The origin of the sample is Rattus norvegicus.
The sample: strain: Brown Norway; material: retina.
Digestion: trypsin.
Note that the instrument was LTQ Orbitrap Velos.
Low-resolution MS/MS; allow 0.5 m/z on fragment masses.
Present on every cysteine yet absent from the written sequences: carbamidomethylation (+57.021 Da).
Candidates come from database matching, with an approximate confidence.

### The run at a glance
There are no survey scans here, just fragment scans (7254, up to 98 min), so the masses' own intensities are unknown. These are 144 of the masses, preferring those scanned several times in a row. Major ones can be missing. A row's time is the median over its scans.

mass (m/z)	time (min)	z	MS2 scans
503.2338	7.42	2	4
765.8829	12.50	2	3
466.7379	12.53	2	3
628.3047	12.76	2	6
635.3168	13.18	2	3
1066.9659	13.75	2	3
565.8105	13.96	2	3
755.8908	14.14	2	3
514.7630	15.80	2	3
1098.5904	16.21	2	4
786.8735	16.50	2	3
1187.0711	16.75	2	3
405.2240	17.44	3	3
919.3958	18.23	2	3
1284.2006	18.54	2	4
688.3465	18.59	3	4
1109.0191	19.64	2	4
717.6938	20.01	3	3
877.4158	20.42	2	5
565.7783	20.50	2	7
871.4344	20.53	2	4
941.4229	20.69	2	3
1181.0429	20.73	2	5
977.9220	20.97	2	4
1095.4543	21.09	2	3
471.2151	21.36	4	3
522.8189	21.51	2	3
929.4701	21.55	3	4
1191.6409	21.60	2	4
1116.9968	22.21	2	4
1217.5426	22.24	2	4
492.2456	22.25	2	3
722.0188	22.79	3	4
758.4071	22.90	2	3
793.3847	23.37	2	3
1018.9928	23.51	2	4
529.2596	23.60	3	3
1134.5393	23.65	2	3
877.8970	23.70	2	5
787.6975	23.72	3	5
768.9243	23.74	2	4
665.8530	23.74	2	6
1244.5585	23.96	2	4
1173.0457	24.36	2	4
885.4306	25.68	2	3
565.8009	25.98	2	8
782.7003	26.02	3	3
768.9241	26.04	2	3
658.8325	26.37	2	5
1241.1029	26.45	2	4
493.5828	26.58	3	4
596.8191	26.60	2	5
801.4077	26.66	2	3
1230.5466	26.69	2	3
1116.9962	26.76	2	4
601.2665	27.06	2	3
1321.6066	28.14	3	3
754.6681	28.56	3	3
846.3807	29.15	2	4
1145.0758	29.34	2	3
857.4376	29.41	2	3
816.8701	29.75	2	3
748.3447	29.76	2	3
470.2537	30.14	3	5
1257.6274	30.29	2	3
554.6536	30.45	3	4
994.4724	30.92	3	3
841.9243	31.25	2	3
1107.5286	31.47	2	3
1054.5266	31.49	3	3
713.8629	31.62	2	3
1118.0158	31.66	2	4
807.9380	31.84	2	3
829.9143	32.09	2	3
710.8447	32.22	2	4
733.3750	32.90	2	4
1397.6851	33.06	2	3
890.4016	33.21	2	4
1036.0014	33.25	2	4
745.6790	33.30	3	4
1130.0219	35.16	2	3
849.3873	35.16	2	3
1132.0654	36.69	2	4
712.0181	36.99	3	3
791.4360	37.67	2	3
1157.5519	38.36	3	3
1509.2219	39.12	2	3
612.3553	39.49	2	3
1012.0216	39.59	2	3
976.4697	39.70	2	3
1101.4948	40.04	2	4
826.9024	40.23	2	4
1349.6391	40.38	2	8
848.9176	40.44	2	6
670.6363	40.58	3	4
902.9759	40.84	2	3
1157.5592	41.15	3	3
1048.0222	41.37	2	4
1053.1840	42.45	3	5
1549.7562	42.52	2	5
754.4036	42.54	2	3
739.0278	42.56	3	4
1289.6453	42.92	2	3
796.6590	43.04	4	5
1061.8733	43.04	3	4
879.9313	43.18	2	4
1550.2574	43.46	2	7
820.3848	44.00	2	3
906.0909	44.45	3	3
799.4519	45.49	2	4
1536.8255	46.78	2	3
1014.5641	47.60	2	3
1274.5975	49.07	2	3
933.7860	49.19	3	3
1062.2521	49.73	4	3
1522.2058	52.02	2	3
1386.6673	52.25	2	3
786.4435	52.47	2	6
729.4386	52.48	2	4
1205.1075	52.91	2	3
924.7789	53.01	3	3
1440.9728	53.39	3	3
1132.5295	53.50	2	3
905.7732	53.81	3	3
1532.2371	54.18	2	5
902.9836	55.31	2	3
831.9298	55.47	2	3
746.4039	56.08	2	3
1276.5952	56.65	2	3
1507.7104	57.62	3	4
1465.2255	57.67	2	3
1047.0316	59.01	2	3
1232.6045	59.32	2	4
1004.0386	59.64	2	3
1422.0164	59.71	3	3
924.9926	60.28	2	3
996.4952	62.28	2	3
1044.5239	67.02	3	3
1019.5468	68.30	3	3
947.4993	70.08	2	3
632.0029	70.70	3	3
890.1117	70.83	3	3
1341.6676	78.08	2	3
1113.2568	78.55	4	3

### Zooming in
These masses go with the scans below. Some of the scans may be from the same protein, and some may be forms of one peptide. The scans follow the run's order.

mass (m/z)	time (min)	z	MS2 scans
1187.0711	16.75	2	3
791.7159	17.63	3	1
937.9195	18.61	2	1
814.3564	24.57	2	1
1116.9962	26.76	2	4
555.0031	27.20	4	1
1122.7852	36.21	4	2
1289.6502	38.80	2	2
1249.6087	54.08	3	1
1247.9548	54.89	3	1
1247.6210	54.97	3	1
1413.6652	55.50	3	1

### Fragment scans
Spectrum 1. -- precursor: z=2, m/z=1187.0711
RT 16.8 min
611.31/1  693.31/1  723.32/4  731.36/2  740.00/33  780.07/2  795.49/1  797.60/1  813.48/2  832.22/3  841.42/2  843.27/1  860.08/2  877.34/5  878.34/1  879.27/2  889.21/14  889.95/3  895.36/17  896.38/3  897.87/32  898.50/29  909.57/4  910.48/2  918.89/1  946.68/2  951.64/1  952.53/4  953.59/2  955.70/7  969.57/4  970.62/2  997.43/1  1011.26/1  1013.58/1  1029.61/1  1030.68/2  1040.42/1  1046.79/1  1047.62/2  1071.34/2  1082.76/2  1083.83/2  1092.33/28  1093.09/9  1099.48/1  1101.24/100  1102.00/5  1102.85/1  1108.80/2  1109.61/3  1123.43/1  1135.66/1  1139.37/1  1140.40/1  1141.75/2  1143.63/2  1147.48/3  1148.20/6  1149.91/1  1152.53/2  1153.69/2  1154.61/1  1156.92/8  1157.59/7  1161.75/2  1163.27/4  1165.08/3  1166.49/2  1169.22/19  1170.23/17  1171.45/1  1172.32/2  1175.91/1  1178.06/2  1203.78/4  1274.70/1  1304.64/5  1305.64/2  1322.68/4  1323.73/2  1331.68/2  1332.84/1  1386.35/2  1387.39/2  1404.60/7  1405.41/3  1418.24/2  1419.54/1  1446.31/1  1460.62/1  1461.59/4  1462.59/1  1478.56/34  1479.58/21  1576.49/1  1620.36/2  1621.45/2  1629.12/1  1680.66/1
Labelled peaks: 969.57 is y8; 1203.78 is y10; 1478.56 is y13; 740.00 is y13^2+; 897.87 is y16^2+; 955.70 is y17^2+; 1101.24 is y19^2+; 895.36 is b8; 1404.60 is b13; 952.53 is y8-NH3; 889.21 is y16-H2O^2+; 1092.33 is y19-H2O^2+; 877.34 is b8-H2O; 896.38 is b8 13C; 953.59 is y8-NH3 13C; 970.62 is y8 13C; 1405.41 is b13 13C; 1479.58 is y13 13C
Putative peptide: GDYKDNSDFGAPHPQVQSVRR (confidence 99%)

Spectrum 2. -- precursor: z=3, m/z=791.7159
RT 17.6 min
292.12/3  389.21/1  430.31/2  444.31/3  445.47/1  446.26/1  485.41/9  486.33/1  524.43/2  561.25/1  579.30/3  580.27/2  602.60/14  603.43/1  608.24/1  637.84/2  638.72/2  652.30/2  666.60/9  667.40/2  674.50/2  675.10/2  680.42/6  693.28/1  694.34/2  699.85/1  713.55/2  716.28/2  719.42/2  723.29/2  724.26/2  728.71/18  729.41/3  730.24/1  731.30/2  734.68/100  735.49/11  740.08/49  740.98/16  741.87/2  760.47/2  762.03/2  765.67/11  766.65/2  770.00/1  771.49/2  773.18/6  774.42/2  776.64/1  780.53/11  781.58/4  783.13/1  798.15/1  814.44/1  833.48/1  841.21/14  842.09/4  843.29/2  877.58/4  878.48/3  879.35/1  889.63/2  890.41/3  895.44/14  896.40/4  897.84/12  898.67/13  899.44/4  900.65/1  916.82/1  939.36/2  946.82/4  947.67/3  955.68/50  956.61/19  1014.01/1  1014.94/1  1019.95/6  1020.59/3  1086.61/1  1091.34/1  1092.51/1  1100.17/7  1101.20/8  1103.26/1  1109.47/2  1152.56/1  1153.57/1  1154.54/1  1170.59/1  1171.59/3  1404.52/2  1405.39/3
Same neutral mass as scan 1, at another charge. Recurring here: scan 1's b8, b13, y13^2+, y16^2+, y17^2+ and y19^2+.
Labelled peaks: 485.41 is y8^2+; 602.60 is y10^2+; 637.84 is y11^2+; 666.60 is y12^2+; 740.08 is y13^2+; 841.21 is y15^2+; 897.84 is y16^2+; 955.68 is y17^2+; 1101.20 is y19^2+; 734.68 is y19^3+; 579.30 is b5; 780.53 is b7; 895.44 is b8; 1404.52 is b13; 1100.17 is b20^2+; 728.71 is y19-H2O^3+ or y19-NH3^3+; 781.58 is b7 13C; 896.40 is b8 13C; 1405.39 is b13 13C
Putative peptide: GDYKDNSDFGAPHPQVQSVRR (confidence 99%)

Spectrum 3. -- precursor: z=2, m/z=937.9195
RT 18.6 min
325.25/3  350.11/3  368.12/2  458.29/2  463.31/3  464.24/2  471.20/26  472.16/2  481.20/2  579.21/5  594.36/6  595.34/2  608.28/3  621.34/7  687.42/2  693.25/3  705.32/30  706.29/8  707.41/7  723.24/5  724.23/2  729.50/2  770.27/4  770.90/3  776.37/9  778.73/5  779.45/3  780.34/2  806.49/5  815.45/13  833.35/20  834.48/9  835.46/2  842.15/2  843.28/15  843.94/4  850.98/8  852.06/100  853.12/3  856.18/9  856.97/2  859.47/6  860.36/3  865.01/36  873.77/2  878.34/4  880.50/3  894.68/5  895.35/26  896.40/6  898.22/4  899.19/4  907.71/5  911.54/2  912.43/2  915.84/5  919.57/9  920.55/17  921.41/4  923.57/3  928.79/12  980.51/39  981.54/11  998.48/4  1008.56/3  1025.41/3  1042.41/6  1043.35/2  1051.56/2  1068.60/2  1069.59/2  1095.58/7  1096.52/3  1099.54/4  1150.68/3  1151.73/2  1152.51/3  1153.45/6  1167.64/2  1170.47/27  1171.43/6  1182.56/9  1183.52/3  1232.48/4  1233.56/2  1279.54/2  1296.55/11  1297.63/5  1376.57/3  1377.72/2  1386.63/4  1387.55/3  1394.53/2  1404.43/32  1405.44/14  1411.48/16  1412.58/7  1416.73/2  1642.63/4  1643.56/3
Compared with scan 2, this peptide measures about 498.30 Da lighter. The peaks in common include that scan's b5, b8 and b13. Shifted by that mass, divided by the ion's charge: scan 2's y19^2+ to 852.06 (y15^2+ here).
Labelled peaks: 471.20 is y4; 608.28 is y5; 705.32 is y6; 776.37 is y7; 833.35 is y8; 980.51 is y9; 1095.58 is y10; 1182.56 is y11; 1296.55 is y12; 1411.48 is y13; 770.27 is y14^2+; 852.06 is y15^2+; 579.21 is b5; 693.25 is b6; 895.35 is b8; 1042.41 is b9; 1099.54 is b10; 1170.47 is b11; 1404.43 is b13; 865.01 is b16^2+; 1279.54 is y12-NH3; 1394.53 is y13-NH3; 878.34 is b8-NH3; 1025.41 is b9-NH3; 1152.51 is b11-H2O; 1153.45 is b11-NH3; 1376.57 is a13; 815.45 is b15^2+ or y8-H2O; 928.79 is parent-H2O^2+; 472.16 is y4 13C; 834.48 is y8 13C; 896.40 is b8 13C; 981.54 is y9 13C; 1043.35 is b9 13C; 1096.52 is y10 13C; 1171.43 is b11 13C; 1183.52 is y11 13C; 1297.63 is y12 13C; 1405.44 is b13 13C; 1412.58 is y13 13C
Putative peptide: GDYKDNSDFGAPHPQVQ (confidence 99%)

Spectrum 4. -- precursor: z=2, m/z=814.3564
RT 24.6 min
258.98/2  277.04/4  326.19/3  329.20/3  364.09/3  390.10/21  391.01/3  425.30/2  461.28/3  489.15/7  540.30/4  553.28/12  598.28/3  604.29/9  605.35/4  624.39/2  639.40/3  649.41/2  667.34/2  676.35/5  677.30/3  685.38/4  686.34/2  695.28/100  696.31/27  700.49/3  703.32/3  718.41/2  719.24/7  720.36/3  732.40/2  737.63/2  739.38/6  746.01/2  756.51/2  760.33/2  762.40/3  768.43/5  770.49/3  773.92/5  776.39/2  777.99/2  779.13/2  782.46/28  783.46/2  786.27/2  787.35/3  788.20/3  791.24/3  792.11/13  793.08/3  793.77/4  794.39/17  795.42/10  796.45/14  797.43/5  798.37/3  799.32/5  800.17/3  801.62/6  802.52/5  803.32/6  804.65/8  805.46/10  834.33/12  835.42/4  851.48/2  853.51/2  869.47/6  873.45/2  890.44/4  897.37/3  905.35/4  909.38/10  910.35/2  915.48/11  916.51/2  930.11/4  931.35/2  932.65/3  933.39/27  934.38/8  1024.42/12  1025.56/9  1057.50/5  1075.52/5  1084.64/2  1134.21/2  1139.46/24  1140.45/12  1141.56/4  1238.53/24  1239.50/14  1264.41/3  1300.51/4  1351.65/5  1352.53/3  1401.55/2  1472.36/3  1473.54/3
Labelled peaks: 364.09 is y3; 598.28 is y5; 695.28 is y6; 794.39 is y7; 909.38 is y8; 1024.42 is y9; 1139.46 is y10; 1238.53 is y11; 1351.65 is y12; 676.35 is y12^2+; 277.04 is b2; 390.10 is b3; 489.15 is b4; 604.29 is b5; 719.24 is b6; 834.33 is b7; 933.39 is b8; 1401.55 is b12; 776.39 is y7-H2O; 258.98 is b2-H2O; 915.48 is b8-H2O; 461.28 is a4; 905.35 is a8; 805.46 is parent-H2O^2+; 391.01 is b3 13C; 605.35 is b5 13C; 696.31 is y6 13C; 720.36 is b6 13C; 795.42 is y7 13C; 835.42 is b7 13C; 910.35 is y8 13C; 916.51 is b8-H2O 13C; 934.38 is b8 13C; 1025.56 is y9 13C; 1140.45 is y10 13C; 1239.50 is y11 13C; 1352.53 is y12 13C
Putative peptide: M(ox)EIVDDDVPSFHAH (confidence 99%)

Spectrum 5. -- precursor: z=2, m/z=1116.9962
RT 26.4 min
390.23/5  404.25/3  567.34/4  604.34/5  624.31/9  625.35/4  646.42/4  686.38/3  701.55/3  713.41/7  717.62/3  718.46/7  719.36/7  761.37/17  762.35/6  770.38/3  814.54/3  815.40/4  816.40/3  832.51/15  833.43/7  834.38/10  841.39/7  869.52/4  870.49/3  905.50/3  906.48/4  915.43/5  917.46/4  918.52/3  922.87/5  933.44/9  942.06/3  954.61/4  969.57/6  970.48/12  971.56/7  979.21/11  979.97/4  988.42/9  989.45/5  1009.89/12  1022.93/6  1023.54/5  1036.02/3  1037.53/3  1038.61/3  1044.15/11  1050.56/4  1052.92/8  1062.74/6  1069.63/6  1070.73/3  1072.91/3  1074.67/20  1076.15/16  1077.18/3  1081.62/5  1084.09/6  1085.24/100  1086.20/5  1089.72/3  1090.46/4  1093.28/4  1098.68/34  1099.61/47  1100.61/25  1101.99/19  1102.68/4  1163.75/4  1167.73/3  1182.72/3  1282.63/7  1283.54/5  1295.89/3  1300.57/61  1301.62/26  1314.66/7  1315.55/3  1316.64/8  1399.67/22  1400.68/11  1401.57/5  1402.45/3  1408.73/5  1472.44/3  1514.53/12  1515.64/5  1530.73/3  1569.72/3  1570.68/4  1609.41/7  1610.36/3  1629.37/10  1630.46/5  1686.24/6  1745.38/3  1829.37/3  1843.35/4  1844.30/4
Against scan 4, this peptide measures about 605.28 Da heavier. Recurring here: that scan's b3, b5, b6, b7, b8 and b12. Moved by the same mass, divided by the ion's charge: that scan's y3 to 969.57 (y8 here), y6 to 1300.57 (y11 here), y7 to 1399.67 (y12 here), y8 to 1514.53 (y13 here), y12^2+ to 979.21 (y17^2+ here).
Labelled peaks: 404.25 is y3; 567.34 is y4; 624.31 is y5; 761.37 is y6; 832.51 is y7; 969.57 is y8; 1300.57 is y11; 1399.67 is y12; 1514.53 is y13; 979.21 is y17^2+; 390.23 is b3; 604.34 is b5; 719.36 is b6; 834.38 is b7; 933.44 is b8; 1401.57 is b12; 1044.15 is b18^2+; 1282.63 is y11-H2O; 915.43 is b8-H2O; 1099.61 is b10-H2O or y9-NH3; 625.35 is y5 13C; 762.35 is y6 13C; 833.43 is y7 13C; 1301.62 is y11 13C; 1400.68 is y12 13C; 1402.45 is b12 13C; 1515.64 is y13 13C
Putative peptide: M(ox)EIVDDDVPSFHAHGYQEK (confidence 99%)

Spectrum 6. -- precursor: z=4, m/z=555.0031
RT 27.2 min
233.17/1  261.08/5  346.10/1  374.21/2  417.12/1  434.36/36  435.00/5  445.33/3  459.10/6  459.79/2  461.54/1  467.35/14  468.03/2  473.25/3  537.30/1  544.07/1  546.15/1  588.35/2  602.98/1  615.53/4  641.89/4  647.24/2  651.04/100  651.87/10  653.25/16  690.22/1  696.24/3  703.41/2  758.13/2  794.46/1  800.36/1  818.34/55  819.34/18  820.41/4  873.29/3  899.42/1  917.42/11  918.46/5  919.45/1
Against scan 5, the neutral mass is about 15.99 Da lighter. Moved by the same mass: scan 5's b3 to 374.21, b6 to 703.41, b7 to 818.34, b8 to 917.42.
Labelled peaks: 651.04 is y11^2+; 434.36 is y11^3+; 467.35 is y12^3+; 758.13 is y13^2+; 653.25 is y17^3+; 696.24 is y18^3+; 261.08 is b2; 374.21 is b3; 473.25 is b4; 703.41 is b6; 818.34 is b7; 917.42 is b8; 641.89 is y11-H2O^2+; 445.33 is a4; 819.34 is b7 13C; 918.46 is b8 13C
Putative peptide: MEIVDDDVPSFHAHGYQEK (confidence 99%)

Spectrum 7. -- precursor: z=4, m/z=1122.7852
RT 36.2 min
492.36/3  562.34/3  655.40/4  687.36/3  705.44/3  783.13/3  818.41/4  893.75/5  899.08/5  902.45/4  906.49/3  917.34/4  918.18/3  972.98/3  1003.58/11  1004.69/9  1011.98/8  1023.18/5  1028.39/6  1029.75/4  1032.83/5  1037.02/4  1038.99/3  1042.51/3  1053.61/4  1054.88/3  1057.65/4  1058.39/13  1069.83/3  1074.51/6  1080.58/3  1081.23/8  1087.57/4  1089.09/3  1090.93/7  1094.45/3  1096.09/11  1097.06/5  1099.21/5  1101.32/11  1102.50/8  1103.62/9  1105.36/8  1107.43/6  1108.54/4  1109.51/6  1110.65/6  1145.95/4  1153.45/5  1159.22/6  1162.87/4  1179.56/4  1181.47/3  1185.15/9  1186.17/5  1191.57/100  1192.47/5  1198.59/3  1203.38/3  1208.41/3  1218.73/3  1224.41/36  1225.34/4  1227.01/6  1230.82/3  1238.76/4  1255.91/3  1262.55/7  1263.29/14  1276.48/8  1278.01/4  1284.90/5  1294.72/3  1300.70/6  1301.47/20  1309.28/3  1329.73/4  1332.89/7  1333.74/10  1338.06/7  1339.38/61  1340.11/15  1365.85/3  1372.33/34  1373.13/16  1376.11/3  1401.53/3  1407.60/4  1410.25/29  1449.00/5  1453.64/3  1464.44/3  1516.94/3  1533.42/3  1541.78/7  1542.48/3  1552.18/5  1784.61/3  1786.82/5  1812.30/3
Labelled peaks: 492.36 is y4; 655.40 is y5; 1003.58 is y8; 1224.41 is y32^3+; 1339.38 is y35^3+; 1372.33 is y36^3+; 818.41 is b7; 917.34 is b8; 1101.32 is b10; 1004.69 is y8 13C
Putative peptide: MEIVDDDVPSFHAHGYQEKVSSVRVQSGTWVGYQYPGYR via the M+1 peak (confidence 40%); else MEIVDDDVPSFHAHGYQEKVSSVRVQ(deam)SGTWVGYQYPGYR (confidence 30%); else MEIVDDDVPSFHAHGYQEKVSSVRVQSGTWVGYQ(deam)YPGYR (confidence 5%); else MEIVDDDVPSFHAHGYQEKVSSVR(cit)VQSGTWVGYQYPGYR (confidence 5%); else something else (confidence 20%)

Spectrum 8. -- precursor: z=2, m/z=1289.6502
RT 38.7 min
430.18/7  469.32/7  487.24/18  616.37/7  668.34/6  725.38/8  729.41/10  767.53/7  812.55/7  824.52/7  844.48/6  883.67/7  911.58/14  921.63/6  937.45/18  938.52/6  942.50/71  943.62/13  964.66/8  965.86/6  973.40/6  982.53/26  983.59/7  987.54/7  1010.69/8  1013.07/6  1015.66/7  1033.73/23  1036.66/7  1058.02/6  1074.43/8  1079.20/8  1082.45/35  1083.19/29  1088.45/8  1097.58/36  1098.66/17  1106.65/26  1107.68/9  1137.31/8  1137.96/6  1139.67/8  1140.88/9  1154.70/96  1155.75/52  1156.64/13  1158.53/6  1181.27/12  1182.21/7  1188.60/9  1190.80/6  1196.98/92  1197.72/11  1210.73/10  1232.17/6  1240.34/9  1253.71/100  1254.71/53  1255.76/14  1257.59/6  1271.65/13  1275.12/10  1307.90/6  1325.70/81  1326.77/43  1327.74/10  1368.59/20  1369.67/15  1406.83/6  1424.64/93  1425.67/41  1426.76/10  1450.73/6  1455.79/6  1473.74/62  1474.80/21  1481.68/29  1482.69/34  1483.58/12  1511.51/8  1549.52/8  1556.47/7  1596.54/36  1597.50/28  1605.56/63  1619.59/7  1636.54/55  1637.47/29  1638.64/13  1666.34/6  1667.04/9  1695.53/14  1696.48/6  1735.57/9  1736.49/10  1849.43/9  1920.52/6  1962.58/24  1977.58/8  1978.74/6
Labelled peaks: -
Putative peptide: no reliable match

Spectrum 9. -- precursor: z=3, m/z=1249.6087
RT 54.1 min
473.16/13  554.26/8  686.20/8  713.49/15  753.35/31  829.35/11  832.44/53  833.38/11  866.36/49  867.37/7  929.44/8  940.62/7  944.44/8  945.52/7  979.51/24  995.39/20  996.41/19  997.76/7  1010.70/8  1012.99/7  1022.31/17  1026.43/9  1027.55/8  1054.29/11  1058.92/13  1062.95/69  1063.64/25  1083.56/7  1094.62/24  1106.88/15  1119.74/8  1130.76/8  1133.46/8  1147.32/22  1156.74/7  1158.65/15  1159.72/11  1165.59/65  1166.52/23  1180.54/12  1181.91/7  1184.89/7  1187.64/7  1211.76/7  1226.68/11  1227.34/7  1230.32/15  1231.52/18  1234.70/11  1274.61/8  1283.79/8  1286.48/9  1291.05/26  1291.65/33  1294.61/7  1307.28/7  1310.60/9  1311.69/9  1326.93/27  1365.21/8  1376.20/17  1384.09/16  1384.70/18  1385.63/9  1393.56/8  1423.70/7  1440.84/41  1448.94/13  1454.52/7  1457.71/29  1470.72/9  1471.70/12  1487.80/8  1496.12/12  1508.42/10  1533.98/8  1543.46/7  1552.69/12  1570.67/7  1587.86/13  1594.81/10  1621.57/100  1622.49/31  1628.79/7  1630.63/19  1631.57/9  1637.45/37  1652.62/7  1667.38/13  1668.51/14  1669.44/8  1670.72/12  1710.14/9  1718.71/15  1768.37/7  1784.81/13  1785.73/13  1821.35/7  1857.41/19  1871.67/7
Labelled peaks: -
Putative peptide: unassigned

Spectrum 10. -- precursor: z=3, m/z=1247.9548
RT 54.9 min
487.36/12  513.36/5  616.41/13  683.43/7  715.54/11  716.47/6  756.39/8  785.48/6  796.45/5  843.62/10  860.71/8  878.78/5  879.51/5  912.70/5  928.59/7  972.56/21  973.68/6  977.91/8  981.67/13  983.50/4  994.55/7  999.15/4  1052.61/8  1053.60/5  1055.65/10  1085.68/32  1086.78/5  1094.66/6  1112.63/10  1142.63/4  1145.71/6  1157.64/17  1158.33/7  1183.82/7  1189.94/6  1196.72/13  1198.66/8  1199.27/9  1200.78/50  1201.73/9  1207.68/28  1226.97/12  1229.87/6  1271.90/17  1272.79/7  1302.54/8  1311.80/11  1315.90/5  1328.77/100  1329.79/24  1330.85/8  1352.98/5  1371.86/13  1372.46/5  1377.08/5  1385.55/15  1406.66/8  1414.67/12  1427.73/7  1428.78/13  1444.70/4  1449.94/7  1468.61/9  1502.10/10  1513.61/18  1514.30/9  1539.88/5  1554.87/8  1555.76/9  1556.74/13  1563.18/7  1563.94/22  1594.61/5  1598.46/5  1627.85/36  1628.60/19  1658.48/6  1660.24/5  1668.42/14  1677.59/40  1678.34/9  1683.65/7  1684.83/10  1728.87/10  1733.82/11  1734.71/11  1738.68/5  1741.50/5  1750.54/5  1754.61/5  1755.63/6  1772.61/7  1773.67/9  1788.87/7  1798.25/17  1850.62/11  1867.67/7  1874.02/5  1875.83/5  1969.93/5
Labelled peaks: 487.36 is y4; 616.41 is y5; 715.54 is y6; 972.56 is y8; 1085.68 is y9; 1200.78 is y10; 1328.77 is y12; 1427.73 is y13; 1556.74 is y14; 1874.02 is y17; 1371.86 is y25^2+; 1112.63 is b9; 1157.64 is b20^2+; 1385.55 is b25^2+; 1449.94 is b26^2+; 1513.61 is b27^2+; 1627.85 is b29^2+; 1677.59 is b30^2+; 1733.82 is b31^2+; 1311.80 is y12-NH3; 1539.88 is y14-NH3; 928.59 is y17-H2O^2+; 1668.42 is b30-H2O^2+; 785.48 is a7; 843.62 is y7 or y15^2+; 716.47 is y6 13C; 973.68 is y8 13C; 1086.78 is y9 13C; 1201.73 is y10 13C; 1329.79 is y12 13C
Putative peptide: EANELQQWINEKEAALTSEEVGADLEQVEVLQK via the M+1 peak (confidence 75%); else EANELQQWIN(deam)EKEAALTSEEVGADLEQVEVLQK (confidence 10%); else something else (confidence 15%)

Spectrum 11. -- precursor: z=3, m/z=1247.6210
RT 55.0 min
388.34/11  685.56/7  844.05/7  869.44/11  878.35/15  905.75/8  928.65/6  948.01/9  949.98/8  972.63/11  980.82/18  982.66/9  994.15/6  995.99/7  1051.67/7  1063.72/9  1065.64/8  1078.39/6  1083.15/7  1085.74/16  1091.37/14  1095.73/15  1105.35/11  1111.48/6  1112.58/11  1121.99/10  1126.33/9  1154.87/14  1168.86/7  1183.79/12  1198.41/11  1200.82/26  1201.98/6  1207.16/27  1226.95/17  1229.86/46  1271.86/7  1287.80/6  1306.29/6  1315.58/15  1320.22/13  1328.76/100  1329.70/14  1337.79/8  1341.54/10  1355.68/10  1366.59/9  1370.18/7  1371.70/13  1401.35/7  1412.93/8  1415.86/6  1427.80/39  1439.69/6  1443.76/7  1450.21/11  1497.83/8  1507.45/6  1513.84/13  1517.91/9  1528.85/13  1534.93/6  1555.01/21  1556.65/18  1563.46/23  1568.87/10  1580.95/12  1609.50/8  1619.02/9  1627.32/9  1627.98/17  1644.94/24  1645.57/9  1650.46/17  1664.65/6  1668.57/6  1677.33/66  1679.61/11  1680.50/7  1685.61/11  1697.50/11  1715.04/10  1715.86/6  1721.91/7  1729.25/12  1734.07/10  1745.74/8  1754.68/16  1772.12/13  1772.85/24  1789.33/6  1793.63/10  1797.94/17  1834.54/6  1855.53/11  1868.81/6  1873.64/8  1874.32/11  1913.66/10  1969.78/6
Labelled peaks: 388.34 is y3; 972.63 is y8; 1085.74 is y9; 1200.82 is y10; 1271.86 is y11; 1328.76 is y12; 1427.80 is y13; 1556.65 is y14; 1772.85 is y16; 994.15 is y18^2+; 1315.58 is y24^2+; 1371.70 is y25^2+; 1528.85 is y27^2+; 685.56 is b6; 1112.58 is b9; 1355.68 is b11; 1754.68 is b15; 1207.16 is b21^2+; 1513.84 is b27^2+; 1563.46 is b28^2+; 1627.98 is b29^2+; 1677.33 is b30^2+; 1734.07 is b31^2+; 928.65 is y17-H2O^2+; 1306.29 is y24-H2O^2+; 1337.79 is b11-H2O; 1619.02 is b29-H2O^2+; 1668.57 is b30-H2O^2+; 1201.98 is y10 13C; 1329.70 is y12 13C
Putative peptide: EANELQQWINEKEAALTSEEVGADLEQVEVLQK (confidence 99%)

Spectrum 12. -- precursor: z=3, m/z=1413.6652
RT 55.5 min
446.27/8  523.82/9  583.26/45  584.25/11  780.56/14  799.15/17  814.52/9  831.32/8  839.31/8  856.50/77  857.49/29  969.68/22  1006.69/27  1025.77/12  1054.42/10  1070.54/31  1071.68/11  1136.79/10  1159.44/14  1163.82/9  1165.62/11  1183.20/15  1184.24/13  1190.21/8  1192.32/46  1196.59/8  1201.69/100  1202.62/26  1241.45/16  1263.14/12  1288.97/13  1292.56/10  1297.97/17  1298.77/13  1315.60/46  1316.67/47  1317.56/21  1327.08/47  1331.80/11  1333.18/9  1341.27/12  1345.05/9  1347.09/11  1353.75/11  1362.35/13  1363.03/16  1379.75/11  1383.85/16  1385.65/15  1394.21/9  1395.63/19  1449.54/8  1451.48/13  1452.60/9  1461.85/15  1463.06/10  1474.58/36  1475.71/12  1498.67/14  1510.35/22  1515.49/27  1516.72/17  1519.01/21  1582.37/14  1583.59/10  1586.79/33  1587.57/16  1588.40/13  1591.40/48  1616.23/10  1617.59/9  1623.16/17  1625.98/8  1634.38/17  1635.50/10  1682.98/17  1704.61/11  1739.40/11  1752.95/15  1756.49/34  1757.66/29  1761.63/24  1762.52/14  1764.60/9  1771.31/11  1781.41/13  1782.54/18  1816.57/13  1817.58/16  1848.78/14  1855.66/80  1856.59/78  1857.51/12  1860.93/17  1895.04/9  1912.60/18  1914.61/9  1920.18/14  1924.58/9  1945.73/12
Labelled peaks: 583.26 is y5; 856.50 is y8; 1070.54 is y10; 1201.69 is y11; 1316.67 is y12; 1474.58 is y14; 1163.82 is y21^2+; 1192.32 is y22^2+; 1241.45 is y23^2+; 1327.08 is y25^2+; 1362.35 is y26^2+; 1623.16 is y31^2+; 1704.61 is y32^2+; 1136.79 is y32^3+; 1860.93 is y35^2+; 831.32 is b8; 1315.60 is b12; 1586.79 is b15; 1855.66 is b18; 1461.85 is b28^2+; 1385.65 is b13-NH3; 1498.67 is b14-NH3; 1895.04 is b19-H2O; 1682.98 is b32-H2O^2+; 1519.01 is y29^2+ or b29^2+; 584.25 is y5 13C; 857.49 is y8 13C; 1071.68 is y10 13C; 1317.56 is y12 13C; 1475.71 is y14 13C; 1856.59 is b18 13C
Putative peptide: ISESTAQNYAHLSIAGLVGSIDNDFCGTDMTIGTDSALHR via the M+1 peak (confidence 80%); else ISESTAQNYAHLSIAGLVGSIDN(deam)DFCGTDMTIGTDSALHR (confidence 20%)

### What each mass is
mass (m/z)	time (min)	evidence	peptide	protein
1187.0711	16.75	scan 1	GDYKDNSDFGAPHPQVQSVRR	Crybb2
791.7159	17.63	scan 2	GDYKDNSDFGAPHPQVQSVRR	Crybb2
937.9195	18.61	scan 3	GDYKDNSDFGAPHPQVQ	Crybb2
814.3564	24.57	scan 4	M(ox)EIVDDDVPSFHAH	Crybb2
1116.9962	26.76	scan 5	M(ox)EIVDDDVPSFHAHGYQEK	Crybb2
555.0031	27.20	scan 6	MEIVDDDVPSFHAHGYQEK	Crybb2
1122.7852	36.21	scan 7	MEIVDDDVPSFHAHGYQEKVSSVRVQSGTWVGYQYPGYR via the M+1 peak (modification uncertain)	Crybb2
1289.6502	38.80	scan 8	unlabelled	-
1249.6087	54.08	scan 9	unlabelled	-
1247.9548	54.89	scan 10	EANELQQWINEKEAALTSEEVGADLEQVEVLQK via the M+1 peak (uncertain)	Sptan1
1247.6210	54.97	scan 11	EANELQQWINEKEAALTSEEVGADLEQVEVLQK	Sptan1
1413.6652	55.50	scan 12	ISESTAQNYAHLSIAGLVGSIDNDFCGTDMTIGTDSALHR via the M+1 peak (uncertain)	Pfkl

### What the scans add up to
- Scans 1, 2, 3, 4, 5, 6 and 7: 5 peptides of Beta-crystallin B2 (Crybb2, P62697). These scans cover residues 122-160 and 169-189 of its 205 residues.